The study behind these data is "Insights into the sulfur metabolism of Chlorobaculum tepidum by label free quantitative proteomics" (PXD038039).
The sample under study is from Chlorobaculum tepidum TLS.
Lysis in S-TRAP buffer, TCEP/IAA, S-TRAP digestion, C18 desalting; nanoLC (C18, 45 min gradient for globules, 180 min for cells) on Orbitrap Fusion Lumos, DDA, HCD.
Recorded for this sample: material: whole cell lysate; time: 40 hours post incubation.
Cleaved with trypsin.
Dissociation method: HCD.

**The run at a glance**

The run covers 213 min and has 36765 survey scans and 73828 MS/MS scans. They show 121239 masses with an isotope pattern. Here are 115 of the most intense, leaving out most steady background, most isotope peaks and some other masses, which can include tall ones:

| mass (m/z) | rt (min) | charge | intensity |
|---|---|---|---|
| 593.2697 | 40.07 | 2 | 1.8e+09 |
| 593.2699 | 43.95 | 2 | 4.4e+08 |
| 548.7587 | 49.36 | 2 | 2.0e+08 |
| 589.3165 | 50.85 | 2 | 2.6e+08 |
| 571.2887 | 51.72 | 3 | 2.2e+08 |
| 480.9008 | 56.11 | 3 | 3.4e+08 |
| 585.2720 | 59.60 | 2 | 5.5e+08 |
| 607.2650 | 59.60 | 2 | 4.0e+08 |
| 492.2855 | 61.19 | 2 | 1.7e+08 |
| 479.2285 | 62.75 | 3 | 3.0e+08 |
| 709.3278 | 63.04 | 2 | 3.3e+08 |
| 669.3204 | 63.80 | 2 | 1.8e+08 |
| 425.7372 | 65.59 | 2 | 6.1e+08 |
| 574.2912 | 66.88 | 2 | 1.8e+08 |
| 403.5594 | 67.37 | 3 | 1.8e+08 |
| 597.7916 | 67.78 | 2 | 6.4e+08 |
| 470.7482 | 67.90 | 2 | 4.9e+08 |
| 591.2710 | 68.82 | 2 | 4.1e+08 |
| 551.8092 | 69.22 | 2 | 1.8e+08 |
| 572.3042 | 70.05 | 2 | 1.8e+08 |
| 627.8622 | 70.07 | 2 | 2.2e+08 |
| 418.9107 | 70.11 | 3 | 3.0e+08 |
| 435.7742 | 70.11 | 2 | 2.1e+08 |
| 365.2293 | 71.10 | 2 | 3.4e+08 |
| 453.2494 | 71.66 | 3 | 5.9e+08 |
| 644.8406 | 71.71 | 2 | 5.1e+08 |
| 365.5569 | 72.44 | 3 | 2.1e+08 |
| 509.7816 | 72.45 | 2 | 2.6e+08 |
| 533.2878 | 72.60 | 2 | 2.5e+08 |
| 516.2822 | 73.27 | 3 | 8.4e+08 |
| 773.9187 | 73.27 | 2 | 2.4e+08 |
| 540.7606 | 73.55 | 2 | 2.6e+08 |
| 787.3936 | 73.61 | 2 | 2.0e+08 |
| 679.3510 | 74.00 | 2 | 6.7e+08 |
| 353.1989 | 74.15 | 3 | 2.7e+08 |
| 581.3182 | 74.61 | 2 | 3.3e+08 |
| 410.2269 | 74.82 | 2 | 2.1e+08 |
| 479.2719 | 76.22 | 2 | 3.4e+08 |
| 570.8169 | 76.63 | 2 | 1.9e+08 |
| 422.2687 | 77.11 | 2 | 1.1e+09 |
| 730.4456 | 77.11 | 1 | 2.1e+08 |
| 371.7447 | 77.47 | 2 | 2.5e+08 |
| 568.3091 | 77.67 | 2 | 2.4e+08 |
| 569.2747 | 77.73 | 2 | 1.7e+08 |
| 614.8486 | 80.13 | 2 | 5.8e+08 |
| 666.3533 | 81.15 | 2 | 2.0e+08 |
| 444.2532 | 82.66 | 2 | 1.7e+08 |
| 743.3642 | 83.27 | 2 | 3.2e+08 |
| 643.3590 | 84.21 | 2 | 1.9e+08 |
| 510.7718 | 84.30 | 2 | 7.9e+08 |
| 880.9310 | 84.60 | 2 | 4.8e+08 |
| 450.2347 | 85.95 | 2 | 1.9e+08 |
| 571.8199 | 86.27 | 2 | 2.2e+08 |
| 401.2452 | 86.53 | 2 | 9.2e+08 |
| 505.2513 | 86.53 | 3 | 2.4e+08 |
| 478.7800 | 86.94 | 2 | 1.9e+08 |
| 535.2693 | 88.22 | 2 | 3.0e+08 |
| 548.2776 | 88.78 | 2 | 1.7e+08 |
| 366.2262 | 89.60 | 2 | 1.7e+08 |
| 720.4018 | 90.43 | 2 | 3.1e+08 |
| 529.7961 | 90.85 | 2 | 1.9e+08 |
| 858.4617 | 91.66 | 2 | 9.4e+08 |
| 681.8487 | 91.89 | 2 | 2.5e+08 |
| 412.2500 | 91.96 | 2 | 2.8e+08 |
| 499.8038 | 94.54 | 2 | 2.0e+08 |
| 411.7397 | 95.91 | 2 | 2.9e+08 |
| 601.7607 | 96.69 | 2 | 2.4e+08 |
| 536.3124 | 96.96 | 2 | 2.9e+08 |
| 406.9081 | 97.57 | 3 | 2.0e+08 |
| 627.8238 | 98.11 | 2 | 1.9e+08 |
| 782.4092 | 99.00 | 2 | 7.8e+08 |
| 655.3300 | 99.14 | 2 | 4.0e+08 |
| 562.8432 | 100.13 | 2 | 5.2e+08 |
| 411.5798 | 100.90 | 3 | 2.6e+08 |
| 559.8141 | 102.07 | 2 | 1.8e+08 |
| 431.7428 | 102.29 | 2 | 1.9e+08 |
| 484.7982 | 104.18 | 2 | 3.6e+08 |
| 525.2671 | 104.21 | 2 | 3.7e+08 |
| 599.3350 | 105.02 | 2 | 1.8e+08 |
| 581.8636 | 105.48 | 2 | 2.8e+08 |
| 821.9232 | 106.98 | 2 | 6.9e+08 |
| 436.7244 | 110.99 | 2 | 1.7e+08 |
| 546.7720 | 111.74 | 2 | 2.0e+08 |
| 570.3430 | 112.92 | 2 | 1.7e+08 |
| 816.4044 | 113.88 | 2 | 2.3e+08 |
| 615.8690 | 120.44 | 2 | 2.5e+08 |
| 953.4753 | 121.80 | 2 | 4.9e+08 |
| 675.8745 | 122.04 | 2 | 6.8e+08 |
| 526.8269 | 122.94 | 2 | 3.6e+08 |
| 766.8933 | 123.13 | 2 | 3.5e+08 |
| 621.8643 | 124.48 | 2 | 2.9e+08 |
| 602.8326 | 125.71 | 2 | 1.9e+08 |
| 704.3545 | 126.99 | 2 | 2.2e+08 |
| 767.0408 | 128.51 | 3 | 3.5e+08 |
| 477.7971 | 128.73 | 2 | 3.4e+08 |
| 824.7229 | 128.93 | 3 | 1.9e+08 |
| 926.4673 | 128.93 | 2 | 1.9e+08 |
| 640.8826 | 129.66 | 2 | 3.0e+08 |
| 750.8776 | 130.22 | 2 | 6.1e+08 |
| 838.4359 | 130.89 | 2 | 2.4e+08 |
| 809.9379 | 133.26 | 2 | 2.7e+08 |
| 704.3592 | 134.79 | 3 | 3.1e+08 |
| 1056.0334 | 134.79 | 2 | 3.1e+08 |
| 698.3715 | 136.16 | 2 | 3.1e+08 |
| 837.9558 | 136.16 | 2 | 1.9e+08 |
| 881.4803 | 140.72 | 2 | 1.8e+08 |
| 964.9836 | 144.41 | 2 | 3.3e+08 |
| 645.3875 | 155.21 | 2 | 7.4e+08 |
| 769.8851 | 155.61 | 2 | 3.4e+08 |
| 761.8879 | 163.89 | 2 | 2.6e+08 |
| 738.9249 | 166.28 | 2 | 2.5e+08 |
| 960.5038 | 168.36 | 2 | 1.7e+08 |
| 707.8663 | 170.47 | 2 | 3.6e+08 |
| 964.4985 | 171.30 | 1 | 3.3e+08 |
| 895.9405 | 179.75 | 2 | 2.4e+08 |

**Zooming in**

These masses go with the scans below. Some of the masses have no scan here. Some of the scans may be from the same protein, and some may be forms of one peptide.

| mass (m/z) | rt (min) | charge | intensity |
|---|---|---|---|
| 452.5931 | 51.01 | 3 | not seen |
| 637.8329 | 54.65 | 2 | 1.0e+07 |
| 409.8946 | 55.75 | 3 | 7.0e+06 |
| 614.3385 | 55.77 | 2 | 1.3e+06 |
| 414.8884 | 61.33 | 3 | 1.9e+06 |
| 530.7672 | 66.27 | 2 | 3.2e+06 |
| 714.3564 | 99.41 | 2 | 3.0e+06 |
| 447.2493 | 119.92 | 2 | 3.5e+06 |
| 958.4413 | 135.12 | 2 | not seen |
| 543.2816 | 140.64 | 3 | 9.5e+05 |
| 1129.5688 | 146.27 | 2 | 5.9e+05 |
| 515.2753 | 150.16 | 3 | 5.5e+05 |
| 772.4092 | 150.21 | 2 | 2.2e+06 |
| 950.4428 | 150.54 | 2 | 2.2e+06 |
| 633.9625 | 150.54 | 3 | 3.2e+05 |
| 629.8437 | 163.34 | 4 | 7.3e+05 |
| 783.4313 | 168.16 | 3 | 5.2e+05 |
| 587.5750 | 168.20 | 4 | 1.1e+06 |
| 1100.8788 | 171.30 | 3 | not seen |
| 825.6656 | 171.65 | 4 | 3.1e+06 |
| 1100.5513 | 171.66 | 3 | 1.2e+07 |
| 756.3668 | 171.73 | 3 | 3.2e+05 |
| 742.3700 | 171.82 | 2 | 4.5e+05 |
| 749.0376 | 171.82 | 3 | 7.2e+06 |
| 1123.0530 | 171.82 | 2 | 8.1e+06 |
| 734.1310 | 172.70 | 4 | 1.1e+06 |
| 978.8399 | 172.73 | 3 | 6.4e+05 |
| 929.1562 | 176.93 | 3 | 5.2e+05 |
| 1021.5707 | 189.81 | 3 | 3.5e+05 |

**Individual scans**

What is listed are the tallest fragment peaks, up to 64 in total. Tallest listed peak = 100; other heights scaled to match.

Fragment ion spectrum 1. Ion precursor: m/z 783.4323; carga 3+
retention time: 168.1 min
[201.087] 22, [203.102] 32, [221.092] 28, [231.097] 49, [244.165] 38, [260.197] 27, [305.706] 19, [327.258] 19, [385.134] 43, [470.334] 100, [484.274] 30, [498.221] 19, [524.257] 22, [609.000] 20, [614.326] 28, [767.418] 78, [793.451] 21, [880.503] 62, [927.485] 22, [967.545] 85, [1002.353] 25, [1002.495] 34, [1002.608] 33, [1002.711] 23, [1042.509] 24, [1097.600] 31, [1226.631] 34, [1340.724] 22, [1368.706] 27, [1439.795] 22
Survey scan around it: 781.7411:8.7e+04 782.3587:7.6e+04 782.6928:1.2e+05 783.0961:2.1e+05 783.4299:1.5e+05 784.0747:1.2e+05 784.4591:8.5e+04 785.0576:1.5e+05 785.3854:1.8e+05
Match: ISGLIDRGDVAEAAVISLWHPK as its M+1 isotope (very likely, 90%)
Protein: NAD(P)-binding domain-containing protein (CT1076, Q8KDH4)
Annotation: 244.165 (y(2) +PK), 767.418 (y(6)), 880.503 (y(7) +I), 927.485 (b(9)), 1097.600 (b(11) +VA), 1226.631 (b(12) +E), 1368.706 (b(14) +AA), 524.257 (internal SLWH)

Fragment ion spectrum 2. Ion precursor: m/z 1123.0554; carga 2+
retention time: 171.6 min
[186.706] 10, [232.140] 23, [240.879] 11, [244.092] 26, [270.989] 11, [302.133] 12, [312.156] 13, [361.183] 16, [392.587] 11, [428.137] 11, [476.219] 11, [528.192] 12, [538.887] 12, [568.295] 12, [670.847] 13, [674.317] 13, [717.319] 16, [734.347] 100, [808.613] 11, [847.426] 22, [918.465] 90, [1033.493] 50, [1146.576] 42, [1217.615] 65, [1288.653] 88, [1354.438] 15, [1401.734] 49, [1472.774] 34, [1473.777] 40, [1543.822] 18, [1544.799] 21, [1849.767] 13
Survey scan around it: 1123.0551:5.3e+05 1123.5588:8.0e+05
Match: INEDTEAALAALDALPFEEGR (near certain, 99%)
Protein: Isoprenyl synthetase (CT0256, Q8KFR6)
Annotation: 232.140 (y(2) +GR), 361.183 (y(3) +E), 734.347 (y(6) +PFE), 847.426 (y(7) +L), 918.465 (y(8) +A), 1033.493 (y(9) +D), 1146.576 (y(10) +L), 1217.615 (y(11) +A), 1288.653 (y(12) +A), 1401.734 (y(13) +L), 1472.774 (y(14) +A), 1543.822 (y(15) +A), 717.319 (y(6)-NH3), 244.092 (internal NE), 302.133 (internal TEA), 1473.777 (y(14) M+1)

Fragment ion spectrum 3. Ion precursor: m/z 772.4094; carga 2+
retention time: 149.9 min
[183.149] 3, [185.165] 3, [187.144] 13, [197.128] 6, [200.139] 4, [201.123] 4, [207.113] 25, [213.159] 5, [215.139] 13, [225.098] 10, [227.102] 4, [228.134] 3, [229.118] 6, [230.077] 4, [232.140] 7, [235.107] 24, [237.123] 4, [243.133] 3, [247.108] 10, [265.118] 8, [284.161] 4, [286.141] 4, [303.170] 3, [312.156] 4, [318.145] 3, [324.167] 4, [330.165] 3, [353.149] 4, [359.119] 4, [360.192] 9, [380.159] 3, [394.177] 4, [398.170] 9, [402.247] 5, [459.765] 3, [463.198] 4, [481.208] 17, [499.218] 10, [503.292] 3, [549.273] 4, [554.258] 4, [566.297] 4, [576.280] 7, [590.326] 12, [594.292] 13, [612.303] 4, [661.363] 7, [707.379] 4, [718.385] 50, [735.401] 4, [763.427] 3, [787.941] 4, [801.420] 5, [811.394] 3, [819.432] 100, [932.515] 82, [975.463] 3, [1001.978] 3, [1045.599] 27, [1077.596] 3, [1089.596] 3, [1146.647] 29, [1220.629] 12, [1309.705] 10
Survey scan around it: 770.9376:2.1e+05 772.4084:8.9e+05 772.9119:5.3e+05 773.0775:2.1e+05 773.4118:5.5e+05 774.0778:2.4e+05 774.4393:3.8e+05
Match: SFYTLITGASTGIGR (near certain, 99%)
Protein: Oxidoreductase, short-chain dehydrogenase/reductase family (CT0148, Q8KG22)
Annotation: 232.140 (y(2) +GR), 402.247 (y(4) +GI), 503.292 (y(5) +T), 590.326 (y(6) +S), 661.363 (y(7) +A), 718.385 (y(8) +G), 819.432 (y(9) +T), 932.515 (y(10) +I), 1045.599 (y(11) +L), 1146.647 (y(12) +T), 1309.705 (y(13) +Y), 235.107 (b(2) +SF), 398.170 (b(3) +Y), 499.218 (b(4) +T), 612.303 (b(5) +L), 801.420 (y(9)-H2O), 380.159 (b(3)-H2O), 481.208 (b(4)-H2O), 594.292 (b(5)-H2O), 707.379 (b(6)-H2O), 207.113 (a(2)), 187.144 (internal TL-CO), 197.128 (internal TL-H2O), 215.139 (internal TL), 228.134 (internal GIG), 237.123 (internal YT-CO), 247.108 (internal YT-H2O), 265.118 (internal YT)

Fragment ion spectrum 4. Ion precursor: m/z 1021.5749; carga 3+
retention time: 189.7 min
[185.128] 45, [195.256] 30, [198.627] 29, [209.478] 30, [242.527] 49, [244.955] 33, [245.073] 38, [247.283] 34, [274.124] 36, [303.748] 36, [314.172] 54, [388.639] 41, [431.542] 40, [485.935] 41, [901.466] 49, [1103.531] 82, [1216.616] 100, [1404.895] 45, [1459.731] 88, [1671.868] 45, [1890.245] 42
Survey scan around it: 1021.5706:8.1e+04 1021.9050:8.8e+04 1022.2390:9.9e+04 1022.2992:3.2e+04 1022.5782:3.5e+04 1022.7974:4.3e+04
Match: AIELLGPEIVDKLVIGSVLSDQEVEAAVR (very likely, 90%)
Protein: NAD(P)-binding domain-containing protein (CT1076, Q8KDH4)
Annotation: 901.466 (y(8)), 1103.531 (y(10) +SD), 1216.616 (y(11) +L), 1459.731 (y(14) +GSV), 1671.868 (y(16) +VI), 185.128 (b(2) +AI), 314.172 (b(3) +E)

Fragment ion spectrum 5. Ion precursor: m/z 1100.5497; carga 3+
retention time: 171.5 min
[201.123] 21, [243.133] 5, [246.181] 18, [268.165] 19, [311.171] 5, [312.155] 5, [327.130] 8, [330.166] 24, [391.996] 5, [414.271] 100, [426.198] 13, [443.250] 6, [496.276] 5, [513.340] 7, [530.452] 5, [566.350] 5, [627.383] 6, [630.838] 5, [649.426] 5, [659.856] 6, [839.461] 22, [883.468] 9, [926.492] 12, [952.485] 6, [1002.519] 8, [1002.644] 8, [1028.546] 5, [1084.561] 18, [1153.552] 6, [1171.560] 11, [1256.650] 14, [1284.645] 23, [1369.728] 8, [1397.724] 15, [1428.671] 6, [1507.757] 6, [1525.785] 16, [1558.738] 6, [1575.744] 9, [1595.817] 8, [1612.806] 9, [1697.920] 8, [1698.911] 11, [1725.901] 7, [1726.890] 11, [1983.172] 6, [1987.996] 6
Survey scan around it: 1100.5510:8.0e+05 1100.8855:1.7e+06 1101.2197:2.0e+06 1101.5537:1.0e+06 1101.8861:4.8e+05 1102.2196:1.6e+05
Match: SLELAEGADRELLQSIFDNNGTSPDNVPAVK (near certain, 99%)
Protein: Isoprenyl synthetase (CT0256, Q8KFR6)
Annotation: 246.181 (y(2) +VK), 414.271 (y(4) +PA), 513.340 (y(5) +V), 627.383 (y(6) +N), 839.461 (y(8) +PD), 926.492 (y(9) +S), 1084.561 (y(11) +GT), 201.123 (b(2) +SL), 330.166 (b(3) +E), 443.250 (b(4) +L), 1171.560 (b(11)), 1284.645 (b(12) +L), 1397.724 (b(13) +L), 1525.785 (b(14) +Q), 1612.806 (b(15) +S), 1725.901 (b(16) +I), 1987.996 (b(18) +FD), 312.155 (b(3)-H2O), 496.276 (b(5)-H2O), 1153.552 (b(11)-H2O), 1256.650 (a(12)), 1369.728 (a(13)), 243.133 (internal LE), 268.165 (internal VPA), 311.171 (internal NVP), 327.130 (internal PDN), 426.198 (internal PDNV), 1726.890 (b(16) M+1)

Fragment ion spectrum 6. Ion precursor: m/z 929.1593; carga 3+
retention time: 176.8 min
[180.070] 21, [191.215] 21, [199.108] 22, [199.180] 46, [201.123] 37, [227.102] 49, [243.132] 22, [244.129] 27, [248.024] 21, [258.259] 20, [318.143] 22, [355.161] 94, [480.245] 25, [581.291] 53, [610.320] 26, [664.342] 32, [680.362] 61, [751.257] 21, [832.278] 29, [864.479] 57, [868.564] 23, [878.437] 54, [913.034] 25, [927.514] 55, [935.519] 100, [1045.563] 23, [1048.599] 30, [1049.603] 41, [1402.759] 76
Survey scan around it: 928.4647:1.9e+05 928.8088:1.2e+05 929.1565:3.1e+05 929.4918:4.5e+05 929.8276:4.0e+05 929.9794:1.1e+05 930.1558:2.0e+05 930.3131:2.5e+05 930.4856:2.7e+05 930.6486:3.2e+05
Match: LISAALEAGGVAGDGTPEQIAALVTFGEK (very likely, 90%)
Protein: Isoprenyl synthetase (CT0256, Q8KFR6)
Annotation: 480.245 (y(4)), 581.291 (y(5) +T), 680.362 (y(6) +V), 864.479 (y(8) +AL), 935.519 (y(9) +A), 1048.599 (y(10) +I), 1402.759 (y(13) +PEQ), 199.180 (a(2)), 355.161 (internal PEQ), 610.320 (internal PEQIAA)

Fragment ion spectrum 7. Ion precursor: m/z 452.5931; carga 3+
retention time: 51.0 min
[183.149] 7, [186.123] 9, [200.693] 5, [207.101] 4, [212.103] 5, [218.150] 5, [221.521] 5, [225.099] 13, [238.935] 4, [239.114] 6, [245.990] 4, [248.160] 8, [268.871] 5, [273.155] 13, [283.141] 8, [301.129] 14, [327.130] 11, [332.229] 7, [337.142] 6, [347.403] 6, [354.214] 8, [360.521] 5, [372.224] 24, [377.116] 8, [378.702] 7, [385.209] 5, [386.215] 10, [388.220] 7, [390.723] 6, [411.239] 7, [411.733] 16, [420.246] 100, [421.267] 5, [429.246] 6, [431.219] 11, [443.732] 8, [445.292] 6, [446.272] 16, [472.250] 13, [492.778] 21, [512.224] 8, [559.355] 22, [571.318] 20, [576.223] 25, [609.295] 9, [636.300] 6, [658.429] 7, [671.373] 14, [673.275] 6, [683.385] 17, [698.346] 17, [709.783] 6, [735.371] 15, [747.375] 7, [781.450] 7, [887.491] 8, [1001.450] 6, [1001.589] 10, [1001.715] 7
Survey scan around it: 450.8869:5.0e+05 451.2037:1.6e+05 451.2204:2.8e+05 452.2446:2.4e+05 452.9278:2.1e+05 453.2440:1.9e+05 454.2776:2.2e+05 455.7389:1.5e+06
Match: SGKVPGGDVINGKK (near certain, 99%)
Protein: Isoprenyl synthetase (CT0256, Q8KFR6)
Annotation: 332.229 (y(3) +GKK), 446.272 (y(4) +N), 559.355 (y(5) +I), 658.429 (y(6) +V), 887.491 (y(9) +GGD), 492.778 (y(10)++ +P), 273.155 (b(3) +SGK), 372.224 (b(4) +V), 698.346 (b(8)), 429.246 (y(4)-NH3), 354.214 (b(4)-H2O), 212.103 (internal PGG), 327.130 (internal PGGD), 385.209 (internal GDVI)
Apparently also in the isolation window: YHGM(ox)APLVSHTK (3+, m/z 452.90): 248.160 (y(2)), 301.129 (b(2)), 472.250 (y(4)), 571.318 (y(5)), 576.223 (b(5)), 673.275 (b(6))

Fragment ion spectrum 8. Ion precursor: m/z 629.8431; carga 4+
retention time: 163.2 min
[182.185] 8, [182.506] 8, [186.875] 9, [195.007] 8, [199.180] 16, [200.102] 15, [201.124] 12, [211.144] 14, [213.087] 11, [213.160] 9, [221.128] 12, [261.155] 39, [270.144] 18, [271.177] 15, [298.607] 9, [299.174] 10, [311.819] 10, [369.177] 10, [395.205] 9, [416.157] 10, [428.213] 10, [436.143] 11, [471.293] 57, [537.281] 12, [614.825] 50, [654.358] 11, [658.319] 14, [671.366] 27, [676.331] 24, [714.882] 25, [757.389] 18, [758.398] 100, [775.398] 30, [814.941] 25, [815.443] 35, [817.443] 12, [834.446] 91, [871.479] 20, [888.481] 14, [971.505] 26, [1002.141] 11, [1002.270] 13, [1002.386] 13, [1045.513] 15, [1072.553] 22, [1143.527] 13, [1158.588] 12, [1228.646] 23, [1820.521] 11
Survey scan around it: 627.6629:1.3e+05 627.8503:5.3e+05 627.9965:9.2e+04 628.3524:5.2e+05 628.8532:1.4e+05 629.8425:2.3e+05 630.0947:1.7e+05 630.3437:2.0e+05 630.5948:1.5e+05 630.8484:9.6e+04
Match: AAGVETFVLISSLGVTHPEHPLNK (near certain, 99%)
Protein: NAD(P)-binding domain-containing protein (CT1076, Q8KDH4)
Annotation: 261.155 (y(2) +NK), 471.293 (y(4) +PL), 834.446 (y(7) +PEH), 971.505 (y(8) +H), 1072.553 (y(9) +T), 1228.646 (y(11) +GV), 614.825 (y(11)++), 671.366 (y(12)++ +L), 714.882 (y(13)++ +S), 758.398 (y(14)++ +S), 814.941 (y(15)++ +I), 871.479 (y(16)++ +L), 200.102 (b(3) +AAG), 299.174 (b(4) +V), 428.213 (b(5) +E), 676.331 (b(7) +TF), 775.398 (b(8) +V), 888.481 (b(9) +L), 658.319 (b(7)-H2O), 757.389 (b(8)-H2O), 271.177 (a(4)), 201.124 (internal IS), 211.144 (internal PL), 213.160 (internal VL), 395.205 (internal GVTH), 815.443 (y(15)++ M+1)

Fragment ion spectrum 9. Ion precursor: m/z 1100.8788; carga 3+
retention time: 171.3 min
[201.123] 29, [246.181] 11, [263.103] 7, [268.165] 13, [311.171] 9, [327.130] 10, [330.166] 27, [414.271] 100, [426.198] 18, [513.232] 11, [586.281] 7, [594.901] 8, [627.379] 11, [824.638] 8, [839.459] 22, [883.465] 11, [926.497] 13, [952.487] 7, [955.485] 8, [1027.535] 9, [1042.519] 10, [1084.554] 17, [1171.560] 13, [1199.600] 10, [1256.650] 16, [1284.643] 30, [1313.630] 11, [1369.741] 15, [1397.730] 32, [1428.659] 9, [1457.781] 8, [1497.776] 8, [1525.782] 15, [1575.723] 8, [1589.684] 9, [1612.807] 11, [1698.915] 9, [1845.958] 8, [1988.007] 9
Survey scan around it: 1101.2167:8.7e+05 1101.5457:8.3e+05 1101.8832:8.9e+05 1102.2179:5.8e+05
Relative to scan 5, the neutral mass is about 0.99 Da heavier. The peaks in common include that scan's b(15), b(18), y(2), y(4), y(6), y(8), y(9) and y(11).
Match: SLELAEGADRELLQSIFDNN(deam)GTSPDNVPAVK (very likely, 95%)
Protein: Isoprenyl synthetase (CT0256, Q8KFR6)
Annotation: 246.181 (y(2) +VK), 414.271 (y(4) +PA), 627.379 (y(6) +NV), 839.459 (y(8) +PD), 926.497 (y(9) +S), 1027.535 (y(10) +T), 1084.554 (y(11) +G), 1199.600 (y(12) +N(deam)), 1313.630 (y(13) +N), 1428.659 (y(14) +D), 1575.723 (y(15) +F), 201.123 (b(2) +SL), 330.166 (b(3) +E), 1042.519 (b(10)), 1171.560 (b(11) +E), 586.281 (b(11)++), 1284.643 (b(12) +L), 1397.730 (b(13) +L), 1525.782 (b(14) +Q), 1612.807 (b(15) +S), 1988.007 (b(18) +IFD), 1256.650 (a(12)), 263.103 (internal FD), 268.165 (internal VPA), 311.171 (internal NVP), 327.130 (internal PDN), 426.198 (internal PDNV)

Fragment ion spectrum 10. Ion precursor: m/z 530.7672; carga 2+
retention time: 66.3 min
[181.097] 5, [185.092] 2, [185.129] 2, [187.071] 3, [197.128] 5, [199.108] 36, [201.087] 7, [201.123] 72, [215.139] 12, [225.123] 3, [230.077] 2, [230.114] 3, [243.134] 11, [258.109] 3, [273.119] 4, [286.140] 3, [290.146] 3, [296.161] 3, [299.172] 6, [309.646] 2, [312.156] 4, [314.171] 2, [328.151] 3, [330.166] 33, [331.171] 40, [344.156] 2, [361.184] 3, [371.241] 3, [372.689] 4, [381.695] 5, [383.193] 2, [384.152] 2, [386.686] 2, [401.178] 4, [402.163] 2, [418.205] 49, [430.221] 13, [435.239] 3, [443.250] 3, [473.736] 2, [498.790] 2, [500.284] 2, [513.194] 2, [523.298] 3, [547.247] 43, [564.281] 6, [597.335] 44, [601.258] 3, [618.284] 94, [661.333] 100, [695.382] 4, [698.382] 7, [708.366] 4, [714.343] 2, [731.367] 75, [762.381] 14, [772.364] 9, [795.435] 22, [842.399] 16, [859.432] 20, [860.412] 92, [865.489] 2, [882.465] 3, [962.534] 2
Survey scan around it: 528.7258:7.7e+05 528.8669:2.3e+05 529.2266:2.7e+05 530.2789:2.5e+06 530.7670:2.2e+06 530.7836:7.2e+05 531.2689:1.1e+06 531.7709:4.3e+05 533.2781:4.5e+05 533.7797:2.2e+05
Against scan 5, the neutral mass is about 2239.11 Da lighter. The peaks in common include that scan's b(2), b(3) and b(4).
Match: SLELAEGADR (near certain, 99%)
Protein: Isoprenyl synthetase (CT0256, Q8KFR6)
Annotation: 290.146 (y(2) +DR), 361.184 (y(3) +A), 418.205 (y(4) +G), 547.247 (y(5) +E), 618.284 (y(6) +A), 309.646 (y(6)++), 731.367 (y(7) +L), 860.412 (y(8) +E), 201.123 (b(2) +SL), 330.166 (b(3) +E), 443.250 (b(4) +L), 273.119 (y(2)-NH3), 344.156 (y(3)-NH3), 401.178 (y(4)-NH3), 601.258 (y(6)-NH3), 714.343 (y(7)-NH3), 842.399 (y(8)-H2O), 312.156 (b(3)-H2O), 185.129 (internal LA), 187.071 (internal EG), 201.087 (internal AE), 215.139 (internal LE-CO), 225.123 (internal LE-H2O), 243.134 (internal LE), 258.109 (internal AEG), 296.161 (internal ELA-H2O), 314.171 (internal ELA)
Apparently also in the isolation window: LSPTPEM(ox)IR (2+, m/z 530.28): 435.239 (y(3)), 564.281 (y(4)), 661.333 (y(5)), 762.381 (y(6)), 859.432 (y(7))

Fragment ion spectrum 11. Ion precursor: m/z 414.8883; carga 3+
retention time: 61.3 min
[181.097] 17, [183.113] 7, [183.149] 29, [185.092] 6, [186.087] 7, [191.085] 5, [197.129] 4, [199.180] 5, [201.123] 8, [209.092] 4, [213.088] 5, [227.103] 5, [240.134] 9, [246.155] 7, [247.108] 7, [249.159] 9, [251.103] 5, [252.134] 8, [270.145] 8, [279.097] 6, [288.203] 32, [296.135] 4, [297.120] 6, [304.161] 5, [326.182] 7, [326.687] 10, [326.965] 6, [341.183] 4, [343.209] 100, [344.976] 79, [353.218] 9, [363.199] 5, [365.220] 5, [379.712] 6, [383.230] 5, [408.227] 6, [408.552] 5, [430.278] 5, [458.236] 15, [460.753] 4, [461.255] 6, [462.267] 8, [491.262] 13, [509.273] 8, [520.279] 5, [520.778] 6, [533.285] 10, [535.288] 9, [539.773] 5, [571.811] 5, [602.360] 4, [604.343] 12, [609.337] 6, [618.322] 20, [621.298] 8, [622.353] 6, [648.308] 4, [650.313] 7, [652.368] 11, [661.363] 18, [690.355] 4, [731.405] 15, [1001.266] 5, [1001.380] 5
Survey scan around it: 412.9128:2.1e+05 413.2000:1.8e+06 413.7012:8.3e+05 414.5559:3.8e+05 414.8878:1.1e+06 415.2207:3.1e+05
Match: (pyro)-EKPATLYDPAR (toss-up, 50%)
Protein: Isoprenyl synthetase (CT0256, Q8KFR6), if the peptide is right
Annotation: 246.155 (y(2) +AR), 343.209 (y(3) +P), 458.236 (y(4) +D), 621.298 (y(5) +Y), 240.134 (b(2) +(pyro)-EK), 408.227 (b(4) +PA), 509.273 (b(5) +T), 622.353 (b(6) +L), 326.182 (y(3)-NH3), 491.262 (b(5)-H2O), 604.343 (b(6)-H2O), 252.134 (internal PAT-H2O), 270.145 (internal PAT), 383.230 (internal PATL)

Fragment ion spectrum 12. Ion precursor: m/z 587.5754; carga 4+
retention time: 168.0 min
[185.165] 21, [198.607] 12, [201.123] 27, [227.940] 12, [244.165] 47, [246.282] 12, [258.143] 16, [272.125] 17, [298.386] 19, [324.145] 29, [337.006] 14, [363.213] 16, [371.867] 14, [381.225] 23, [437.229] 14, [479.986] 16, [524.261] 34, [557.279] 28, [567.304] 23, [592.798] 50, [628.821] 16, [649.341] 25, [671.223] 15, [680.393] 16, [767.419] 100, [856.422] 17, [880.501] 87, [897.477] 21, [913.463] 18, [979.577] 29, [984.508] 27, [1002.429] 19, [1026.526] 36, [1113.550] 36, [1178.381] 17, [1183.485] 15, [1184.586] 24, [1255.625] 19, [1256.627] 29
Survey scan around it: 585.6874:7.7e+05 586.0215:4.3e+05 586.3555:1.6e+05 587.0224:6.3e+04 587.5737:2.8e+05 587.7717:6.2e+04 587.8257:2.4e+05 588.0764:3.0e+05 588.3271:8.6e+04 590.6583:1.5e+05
Match: ISGLIDRGDVAEAAVISLWHPK (very likely, 90%)
Protein: NAD(P)-binding domain-containing protein (CT1076, Q8KDH4)
Annotation: 244.165 (y(2) +PK), 381.225 (y(3) +H), 567.304 (y(4) +W), 680.393 (y(5) +L), 767.419 (y(6) +S), 880.501 (y(7) +I), 979.577 (y(8) +V), 201.123 (b(2) +IS), 258.143 (b(3) +G), 649.341 (b(13)++), 363.213 (y(3)-H2O), 272.125 (internal GDV), 437.229 (internal LWH), 524.261 (internal SLWH)

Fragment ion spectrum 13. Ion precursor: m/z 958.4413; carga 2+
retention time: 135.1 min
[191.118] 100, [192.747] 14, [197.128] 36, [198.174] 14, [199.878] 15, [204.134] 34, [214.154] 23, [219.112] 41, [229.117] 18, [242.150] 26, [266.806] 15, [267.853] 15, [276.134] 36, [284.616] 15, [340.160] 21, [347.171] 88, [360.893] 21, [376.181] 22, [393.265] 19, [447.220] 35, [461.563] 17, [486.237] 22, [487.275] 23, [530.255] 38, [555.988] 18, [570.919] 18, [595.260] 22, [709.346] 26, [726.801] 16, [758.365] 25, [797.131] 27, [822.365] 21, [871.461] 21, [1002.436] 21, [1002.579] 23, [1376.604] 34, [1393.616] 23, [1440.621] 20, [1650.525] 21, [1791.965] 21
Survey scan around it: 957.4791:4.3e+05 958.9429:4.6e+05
Match: AFQIQDDYLDIM(ox)AGDGK (very likely, 90%)
Protein: Isoprenyl synthetase (CT0256, Q8KFR6)
Annotation: 204.134 (y(2) +GK), 376.181 (y(4) +GD), 447.220 (y(5) +A), 822.365 (y(8) +DIM(ox)), 219.112 (b(2) +AF), 347.171 (b(3) +Q), 530.255 (y(6)-CH4SO), 758.365 (y(8)-CH4SO), 191.118 (a(2))

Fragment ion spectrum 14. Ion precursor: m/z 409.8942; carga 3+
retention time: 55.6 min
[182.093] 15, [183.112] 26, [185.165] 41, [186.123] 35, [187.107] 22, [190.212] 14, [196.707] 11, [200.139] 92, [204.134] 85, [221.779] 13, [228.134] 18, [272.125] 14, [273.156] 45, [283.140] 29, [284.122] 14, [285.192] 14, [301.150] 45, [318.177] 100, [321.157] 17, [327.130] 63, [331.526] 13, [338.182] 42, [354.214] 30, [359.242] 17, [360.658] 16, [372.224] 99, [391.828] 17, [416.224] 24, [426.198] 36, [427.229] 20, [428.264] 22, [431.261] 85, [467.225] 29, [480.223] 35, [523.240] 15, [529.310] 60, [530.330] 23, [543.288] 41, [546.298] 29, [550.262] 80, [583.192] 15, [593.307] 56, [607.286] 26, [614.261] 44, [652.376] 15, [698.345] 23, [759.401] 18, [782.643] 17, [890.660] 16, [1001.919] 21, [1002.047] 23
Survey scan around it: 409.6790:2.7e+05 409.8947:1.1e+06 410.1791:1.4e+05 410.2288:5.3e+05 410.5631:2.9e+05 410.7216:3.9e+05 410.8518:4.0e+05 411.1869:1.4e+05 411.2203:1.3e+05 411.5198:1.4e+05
Compared with scan 7, the neutral mass is about 128.10 Da lighter. Recurring here: scan 7's b(3), b(4) and b(8). Moved by the same mass: that scan's y(3) to 204.134 (y(2) here), y(4) to 318.177 (y(3) here), y(5) to 431.261 (y(4) here), y(6) to 530.330 (y(5) here), y(9) to 759.401 (y(8) here).
Match: SGKVPGGDVINGK (near certain, 99%)
Protein: Isoprenyl synthetase (CT0256, Q8KFR6)
Annotation: 204.134 (y(2) +GK), 318.177 (y(3) +N), 431.261 (y(4) +I), 530.330 (y(5) +V), 759.401 (y(8) +GGD), 273.156 (b(3) +SGK), 372.224 (b(4) +V), 698.345 (b(8)), 186.123 (y(2)-H2O), 187.107 (y(2)-NH3), 301.150 (y(3)-NH3), 354.214 (b(4)-H2O), 272.125 (internal GDV), 285.192 (internal GKV), 327.130 (internal PGGD), 426.198 (internal PGGDV)

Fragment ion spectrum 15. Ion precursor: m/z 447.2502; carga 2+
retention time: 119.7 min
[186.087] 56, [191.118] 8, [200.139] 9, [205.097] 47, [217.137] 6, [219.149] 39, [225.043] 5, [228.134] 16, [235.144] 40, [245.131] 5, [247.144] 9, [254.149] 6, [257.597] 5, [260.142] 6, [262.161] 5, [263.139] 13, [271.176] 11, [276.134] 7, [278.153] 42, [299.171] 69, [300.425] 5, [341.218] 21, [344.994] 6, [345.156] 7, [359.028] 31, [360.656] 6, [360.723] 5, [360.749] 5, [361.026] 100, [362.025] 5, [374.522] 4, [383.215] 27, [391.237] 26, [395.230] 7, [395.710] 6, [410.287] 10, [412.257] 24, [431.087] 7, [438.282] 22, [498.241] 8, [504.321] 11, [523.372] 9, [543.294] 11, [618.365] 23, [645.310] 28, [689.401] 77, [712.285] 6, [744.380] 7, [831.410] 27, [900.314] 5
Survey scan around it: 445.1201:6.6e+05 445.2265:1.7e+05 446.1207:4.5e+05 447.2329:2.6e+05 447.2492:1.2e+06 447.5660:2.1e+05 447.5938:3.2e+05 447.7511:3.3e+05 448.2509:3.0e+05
Match: GFANILMK (near certain, 99%)
Protein: Isoprenyl synthetase (CT0256, Q8KFR6)
Annotation: 278.153 (y(2) +MK), 391.237 (y(3) +L), 504.321 (y(4) +I), 618.365 (y(5) +N), 689.401 (y(6) +A), 205.097 (b(2) +GF), 276.134 (b(3) +A), 260.142 (y(2)-H2O), 299.171 (internal ANI), 341.218 (internal NIL), 412.257 (internal ANIL)
Apparently also in the isolation window: FVYVSVFDAHR (3+, m/z 447.23): 247.144 (b(2)), 383.215 (y(3)), 498.241 (y(4)), 645.310 (y(5)), 744.380 (y(6)), 831.410 (y(7))

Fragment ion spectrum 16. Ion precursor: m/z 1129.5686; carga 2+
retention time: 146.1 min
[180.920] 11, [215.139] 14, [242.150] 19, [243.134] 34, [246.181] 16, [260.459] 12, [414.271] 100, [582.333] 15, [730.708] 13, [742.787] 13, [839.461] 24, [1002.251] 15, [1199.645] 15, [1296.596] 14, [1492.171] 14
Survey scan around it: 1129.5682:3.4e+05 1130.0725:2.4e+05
Against scan 5, the neutral mass is about 1041.50 Da lighter. Recurring here: scan 5's y(2), y(4) and y(8). Shifted by that mass: scan 5's b(12) to 243.134 (b(2) here).
Match: ELLQSIFDNNGTSPDNVPAVK (toss-up, 60%)
Protein: Isoprenyl synthetase (CT0256, Q8KFR6), if the peptide is right
Annotation: 246.181 (y(2) +VK), 414.271 (y(4) +PA), 839.461 (y(8)), 243.134 (b(2) +EL), 215.139 (a(2)), 242.150 (internal LQ)

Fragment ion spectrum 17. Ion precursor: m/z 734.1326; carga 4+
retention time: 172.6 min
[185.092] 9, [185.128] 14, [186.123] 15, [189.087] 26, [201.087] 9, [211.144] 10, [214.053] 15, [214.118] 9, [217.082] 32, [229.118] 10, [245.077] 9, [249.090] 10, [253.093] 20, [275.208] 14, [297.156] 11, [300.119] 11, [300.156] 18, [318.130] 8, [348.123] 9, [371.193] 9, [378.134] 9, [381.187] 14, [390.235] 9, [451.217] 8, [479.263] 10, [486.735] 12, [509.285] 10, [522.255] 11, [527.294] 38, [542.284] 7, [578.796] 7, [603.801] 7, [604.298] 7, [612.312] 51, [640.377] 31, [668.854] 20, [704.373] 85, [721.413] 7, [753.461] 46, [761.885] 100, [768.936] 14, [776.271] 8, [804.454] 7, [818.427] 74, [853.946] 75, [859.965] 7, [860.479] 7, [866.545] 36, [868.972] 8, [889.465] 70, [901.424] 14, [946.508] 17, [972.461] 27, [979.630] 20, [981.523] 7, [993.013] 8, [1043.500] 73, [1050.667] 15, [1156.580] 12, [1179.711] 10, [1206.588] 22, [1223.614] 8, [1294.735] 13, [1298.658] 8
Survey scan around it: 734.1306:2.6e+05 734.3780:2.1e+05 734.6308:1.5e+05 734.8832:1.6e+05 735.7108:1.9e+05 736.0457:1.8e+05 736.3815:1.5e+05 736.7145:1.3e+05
Match: AKINEDTEAALAALDALPFEEGRGYLR (very likely, 90%)
Protein: Isoprenyl synthetase (CT0256, Q8KFR6)
Annotation: 721.413 (y(6)), 1223.614 (y(10)), 612.312 (y(10)++), 668.854 (y(11)++ +L), 704.373 (y(12)++ +A), 761.885 (y(13)++ +D), 818.427 (y(14)++ +L), 853.946 (y(15)++ +A), 889.465 (y(16)++ +A), 981.523 (y(18)++ +AL), 901.424 (b(8)), 451.217 (b(8)++), 972.461 (b(9) +A), 486.735 (b(9)++), 1043.500 (b(10) +A), 522.255 (b(10)++), 1156.580 (b(11) +L), 578.796 (b(11)++), 1298.658 (b(13) +AA), 1206.588 (y(10)-NH3), 603.801 (y(10)-NH3++), 185.128 (internal AL), 189.087 (internal DT-CO), 201.087 (internal EA), 211.144 (internal LP), 217.082 (internal DT), 229.118 (internal LD), 245.077 (internal ED), 300.156 (internal ALD), 371.193 (internal AALD), 604.298 (y(10)-NH3++ M+1)

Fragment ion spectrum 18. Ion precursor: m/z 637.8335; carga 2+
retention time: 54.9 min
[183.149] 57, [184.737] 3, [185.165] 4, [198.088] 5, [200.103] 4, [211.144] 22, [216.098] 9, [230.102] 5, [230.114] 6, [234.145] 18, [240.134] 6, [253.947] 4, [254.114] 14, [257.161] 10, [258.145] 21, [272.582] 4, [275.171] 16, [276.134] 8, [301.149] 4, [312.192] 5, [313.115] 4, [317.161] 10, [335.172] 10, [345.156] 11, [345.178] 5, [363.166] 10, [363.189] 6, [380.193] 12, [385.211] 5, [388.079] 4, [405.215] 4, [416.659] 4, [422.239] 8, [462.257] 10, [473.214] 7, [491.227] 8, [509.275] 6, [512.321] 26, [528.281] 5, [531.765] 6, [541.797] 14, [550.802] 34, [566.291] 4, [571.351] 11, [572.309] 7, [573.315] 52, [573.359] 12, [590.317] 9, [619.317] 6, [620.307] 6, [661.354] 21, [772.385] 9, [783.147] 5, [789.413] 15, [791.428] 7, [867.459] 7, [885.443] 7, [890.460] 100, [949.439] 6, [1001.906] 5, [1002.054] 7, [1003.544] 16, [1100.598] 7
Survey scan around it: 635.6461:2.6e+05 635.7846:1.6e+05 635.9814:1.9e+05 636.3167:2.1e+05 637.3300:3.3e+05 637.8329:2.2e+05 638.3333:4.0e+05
Match: SSPITQAQVESK (near certain, 99%)
Protein: Isoprenyl synthetase (CT0256, Q8KFR6)
Annotation: 234.145 (y(2) +SK), 363.189 (y(3) +E), 462.257 (y(4) +V), 590.317 (y(5) +Q), 661.354 (y(6) +A), 789.413 (y(7) +Q), 890.460 (y(8) +T), 1003.544 (y(9) +I), 1100.598 (y(10) +P), 550.802 (y(10)++), 385.211 (b(4)), 345.178 (y(3)-H2O), 572.309 (y(5)-H2O), 772.385 (y(7)-NH3), 541.797 (y(10)-H2O++), 254.114 (b(3)-H2O), 301.149 (internal TQA), 312.192 (internal PIT)

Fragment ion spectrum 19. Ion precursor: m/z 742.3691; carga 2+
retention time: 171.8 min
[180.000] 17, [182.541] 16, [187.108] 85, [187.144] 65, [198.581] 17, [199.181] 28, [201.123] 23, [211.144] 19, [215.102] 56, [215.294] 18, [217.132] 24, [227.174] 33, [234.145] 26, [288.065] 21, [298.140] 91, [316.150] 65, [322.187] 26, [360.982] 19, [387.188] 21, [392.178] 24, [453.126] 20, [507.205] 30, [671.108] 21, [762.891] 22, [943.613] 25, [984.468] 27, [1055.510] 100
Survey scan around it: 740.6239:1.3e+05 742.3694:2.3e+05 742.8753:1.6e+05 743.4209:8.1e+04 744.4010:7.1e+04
Match: DVTIADYLDMISK (very likely, 90%)
Protein: Isoprenyl synthetase (CT0256, Q8KFR6)
Annotation: 234.145 (y(2) +SK), 984.468 (y(8)), 1055.510 (y(9) +A), 215.102 (b(2) +DV), 316.150 (b(3) +T), 298.140 (b(3)-H2O), 187.108 (a(2)), 201.123 (internal VT), 392.178 (internal DYL), 507.205 (internal DYLD)

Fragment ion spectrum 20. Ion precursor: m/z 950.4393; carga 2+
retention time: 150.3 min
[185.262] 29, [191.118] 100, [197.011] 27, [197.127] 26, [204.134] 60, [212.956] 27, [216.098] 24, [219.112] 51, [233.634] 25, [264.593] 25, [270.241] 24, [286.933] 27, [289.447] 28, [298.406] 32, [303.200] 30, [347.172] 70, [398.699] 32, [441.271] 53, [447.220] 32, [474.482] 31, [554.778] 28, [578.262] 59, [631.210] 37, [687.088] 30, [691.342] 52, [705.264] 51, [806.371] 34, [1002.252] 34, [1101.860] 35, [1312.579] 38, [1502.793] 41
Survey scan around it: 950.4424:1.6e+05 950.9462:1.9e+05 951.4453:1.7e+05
Compared with scan 13, this peptide measures about 16.00 Da lighter. Shared peaks include scan 13's b(2), b(3), y(2) and y(5). Shifted by that mass: scan 13's y(8) to 806.371.
Match: AFQIQDDYLDIMAGDGK (near certain, 99%)
Protein: Isoprenyl synthetase (CT0256, Q8KFR6)
Annotation: 204.134 (y(2) +GK), 447.220 (y(5) +AGD), 578.262 (y(6) +M), 691.342 (y(7) +I), 806.371 (y(8) +D), 1312.579 (y(12)), 219.112 (b(2) +AF), 347.172 (b(3) +Q), 191.118 (a(2))

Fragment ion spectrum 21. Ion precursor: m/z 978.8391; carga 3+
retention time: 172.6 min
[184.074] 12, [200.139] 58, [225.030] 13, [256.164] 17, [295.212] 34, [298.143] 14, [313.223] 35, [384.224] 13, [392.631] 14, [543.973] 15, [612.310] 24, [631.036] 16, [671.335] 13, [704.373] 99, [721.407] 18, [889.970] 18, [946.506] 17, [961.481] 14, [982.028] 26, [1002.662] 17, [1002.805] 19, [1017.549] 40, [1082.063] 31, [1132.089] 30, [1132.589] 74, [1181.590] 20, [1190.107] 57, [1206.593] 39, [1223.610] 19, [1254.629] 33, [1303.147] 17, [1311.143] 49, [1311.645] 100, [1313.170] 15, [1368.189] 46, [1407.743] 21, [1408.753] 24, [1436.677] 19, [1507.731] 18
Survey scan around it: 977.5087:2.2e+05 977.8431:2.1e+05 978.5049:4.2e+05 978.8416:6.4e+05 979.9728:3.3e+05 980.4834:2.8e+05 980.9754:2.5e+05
Match: AKINEDTEAALAALDALPFEEGRGYLR as its M+1 isotope (toss-up, 60%)
Protein: Isoprenyl synthetase (CT0256, Q8KFR6), if the peptide is right
Annotation: 721.407 (y(6)), 1223.610 (y(10)), 612.310 (y(10)++), 1407.743 (y(12) +AL), 704.373 (y(12)++), 1132.089 (y(21)++), 1311.143 (y(24)++ +NED), 200.139 (b(2) +AK), 313.223 (b(3) +I), 671.335 (b(6) +NED), 961.481 (y(8)-H2O), 1206.593 (y(10)-NH3), 295.212 (b(3)-H2O), 256.164 (internal AAL), 1132.589 (y(21)++ M+1), 1311.645 (y(24)++ M+1), 1408.753 (y(12) M+1)

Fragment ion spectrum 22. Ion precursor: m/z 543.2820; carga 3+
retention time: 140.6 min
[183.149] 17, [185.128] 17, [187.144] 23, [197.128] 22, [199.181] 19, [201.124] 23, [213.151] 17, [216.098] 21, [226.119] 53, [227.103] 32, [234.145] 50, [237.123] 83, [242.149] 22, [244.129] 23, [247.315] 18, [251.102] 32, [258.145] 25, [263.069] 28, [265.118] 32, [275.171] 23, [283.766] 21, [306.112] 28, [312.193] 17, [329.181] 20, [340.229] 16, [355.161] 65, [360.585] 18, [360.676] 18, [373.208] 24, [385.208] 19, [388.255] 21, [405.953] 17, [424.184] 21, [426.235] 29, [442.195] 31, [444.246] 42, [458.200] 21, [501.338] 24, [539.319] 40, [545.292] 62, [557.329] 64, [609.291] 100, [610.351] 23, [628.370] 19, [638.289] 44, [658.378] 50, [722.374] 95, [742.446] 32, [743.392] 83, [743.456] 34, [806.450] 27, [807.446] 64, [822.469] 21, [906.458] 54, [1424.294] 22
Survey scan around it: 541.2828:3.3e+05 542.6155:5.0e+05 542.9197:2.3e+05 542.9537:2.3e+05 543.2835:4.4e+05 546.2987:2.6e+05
Match: KDVTIADYLDM(ox)ISK (near certain, 99%)
Protein: Isoprenyl synthetase (CT0256, Q8KFR6)
Annotation: 234.145 (y(2) +SK), 609.291 (y(5) +DM(ox)I), 722.374 (y(6) +L), 244.129 (b(2) +KD), 444.246 (b(4) +VT), 557.329 (b(5) +I), 628.370 (b(6) +A), 743.392 (b(7) +D), 906.458 (b(8) +Y), 545.292 (y(5)-CH4SO), 658.378 (y(6)-CH4SO), 226.119 (b(2)-H2O), 227.103 (b(2)-NH3), 426.235 (b(4)-H2O), 539.319 (b(5)-H2O), 610.351 (b(6)-H2O)

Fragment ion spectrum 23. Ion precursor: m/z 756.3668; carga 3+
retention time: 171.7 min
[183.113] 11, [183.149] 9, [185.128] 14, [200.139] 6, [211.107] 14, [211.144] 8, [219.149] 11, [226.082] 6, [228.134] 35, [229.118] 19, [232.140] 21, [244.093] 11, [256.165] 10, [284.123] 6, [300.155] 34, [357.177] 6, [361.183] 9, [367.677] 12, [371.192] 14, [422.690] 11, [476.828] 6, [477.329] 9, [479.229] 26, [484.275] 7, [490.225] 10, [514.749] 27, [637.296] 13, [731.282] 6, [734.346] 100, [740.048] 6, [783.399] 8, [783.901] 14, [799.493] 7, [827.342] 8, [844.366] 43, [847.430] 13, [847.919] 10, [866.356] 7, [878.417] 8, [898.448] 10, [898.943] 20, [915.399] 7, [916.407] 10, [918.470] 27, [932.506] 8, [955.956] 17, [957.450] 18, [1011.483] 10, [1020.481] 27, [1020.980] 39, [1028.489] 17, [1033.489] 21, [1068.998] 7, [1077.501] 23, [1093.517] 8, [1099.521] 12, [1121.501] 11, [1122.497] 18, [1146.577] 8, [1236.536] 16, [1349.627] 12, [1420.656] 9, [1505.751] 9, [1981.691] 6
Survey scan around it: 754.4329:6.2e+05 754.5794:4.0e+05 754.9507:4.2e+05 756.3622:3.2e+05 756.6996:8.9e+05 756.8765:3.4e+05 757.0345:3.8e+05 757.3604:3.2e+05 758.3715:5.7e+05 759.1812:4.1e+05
Match: no reliable match

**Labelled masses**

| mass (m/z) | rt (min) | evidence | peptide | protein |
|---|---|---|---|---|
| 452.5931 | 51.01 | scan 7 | SGKVPGGDVINGKK | Isoprenyl synthetase (Q8KFR6) |
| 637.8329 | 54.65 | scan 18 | SSPITQAQVESK | Isoprenyl synthetase (Q8KFR6) |
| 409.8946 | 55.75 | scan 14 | SGKVPGGDVINGK | Isoprenyl synthetase (Q8KFR6) |
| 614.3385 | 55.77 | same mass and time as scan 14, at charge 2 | SGKVPGGDVINGK | Isoprenyl synthetase (Q8KFR6) |
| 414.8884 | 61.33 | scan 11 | (pyro)-EKPATLYDPAR (uncertain) | Isoprenyl synthetase (Q8KFR6), if the peptide is right |
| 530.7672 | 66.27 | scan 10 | SLELAEGADR | Isoprenyl synthetase (Q8KFR6) |
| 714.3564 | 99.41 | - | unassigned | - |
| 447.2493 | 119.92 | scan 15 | GFANILMK | Isoprenyl synthetase (Q8KFR6) |
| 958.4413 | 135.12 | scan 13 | AFQIQDDYLDIM(ox)AGDGK | Isoprenyl synthetase (Q8KFR6) |
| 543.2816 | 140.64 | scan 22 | KDVTIADYLDM(ox)ISK | Isoprenyl synthetase (Q8KFR6) |
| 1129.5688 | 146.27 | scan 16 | ELLQSIFDNNGTSPDNVPAVK (uncertain) | Isoprenyl synthetase (Q8KFR6), if the peptide is right |
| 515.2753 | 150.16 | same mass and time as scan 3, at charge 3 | SFYTLITGASTGIGR | Oxidoreductase, short-chain dehydrogenase/reductase family (Q8KG22) |
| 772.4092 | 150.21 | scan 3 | SFYTLITGASTGIGR | Oxidoreductase, short-chain dehydrogenase/reductase family (Q8KG22) |
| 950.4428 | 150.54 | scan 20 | AFQIQDDYLDIMAGDGK | Isoprenyl synthetase (Q8KFR6) |
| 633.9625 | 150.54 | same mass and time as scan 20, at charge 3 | AFQIQDDYLDIMAGDGK | Isoprenyl synthetase (Q8KFR6) |
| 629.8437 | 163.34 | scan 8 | AAGVETFVLISSLGVTHPEHPLNK | NAD(P)-binding domain-containing protein (Q8KDH4) |
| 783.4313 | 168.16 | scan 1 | ISGLIDRGDVAEAAVISLWHPK as its M+1 isotope | NAD(P)-binding domain-containing protein (Q8KDH4) |
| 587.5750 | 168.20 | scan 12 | ISGLIDRGDVAEAAVISLWHPK | NAD(P)-binding domain-containing protein (Q8KDH4) |
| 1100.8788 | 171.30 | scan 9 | SLELAEGADRELLQSIFDNN(deam)GTSPDNVPAVK | Isoprenyl synthetase (Q8KFR6) |
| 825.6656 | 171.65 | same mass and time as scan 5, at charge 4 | SLELAEGADRELLQSIFDNNGTSPDNVPAVK | Isoprenyl synthetase (Q8KFR6) |
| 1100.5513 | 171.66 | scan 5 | SLELAEGADRELLQSIFDNNGTSPDNVPAVK | Isoprenyl synthetase (Q8KFR6) |
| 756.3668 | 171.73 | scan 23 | unassigned | - |
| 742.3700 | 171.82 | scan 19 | DVTIADYLDMISK | Isoprenyl synthetase (Q8KFR6) |
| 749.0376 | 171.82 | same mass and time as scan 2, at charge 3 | INEDTEAALAALDALPFEEGR | Isoprenyl synthetase (Q8KFR6) |
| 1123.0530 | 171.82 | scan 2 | INEDTEAALAALDALPFEEGR | Isoprenyl synthetase (Q8KFR6) |
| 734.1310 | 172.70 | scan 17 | AKINEDTEAALAALDALPFEEGRGYLR | Isoprenyl synthetase (Q8KFR6) |
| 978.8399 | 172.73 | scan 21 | AKINEDTEAALAALDALPFEEGRGYLR as its M+1 isotope (uncertain) | Isoprenyl synthetase (Q8KFR6), if the peptide is right |
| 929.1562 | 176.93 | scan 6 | LISAALEAGGVAGDGTPEQIAALVTFGEK | Isoprenyl synthetase (Q8KFR6) |
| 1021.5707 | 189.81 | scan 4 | AIELLGPEIVDKLVIGSVLSDQEVEAAVR | NAD(P)-binding domain-containing protein (Q8KDH4) |

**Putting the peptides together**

- Scans 1, 4, 8 and 12: 3 peptides of NAD(P)-binding domain-containing protein (CT1076, Q8KDH4). These scans cover residues 43-71, 109-132 and 184-205 of its 233 residues.
- Scans 2, 5, 6, 7, 9, 10, 13, 14, 15, 17, 18, 19, 20 and 22: 12 peptides of Isoprenyl synthetase (CT0256, Q8KFR6). These scans cover residues 2-13, 164-177, 182-210, 214-244, 251-281 and 295-329 of its 332 residues. Scans 11, 16 and 21 may belong here too.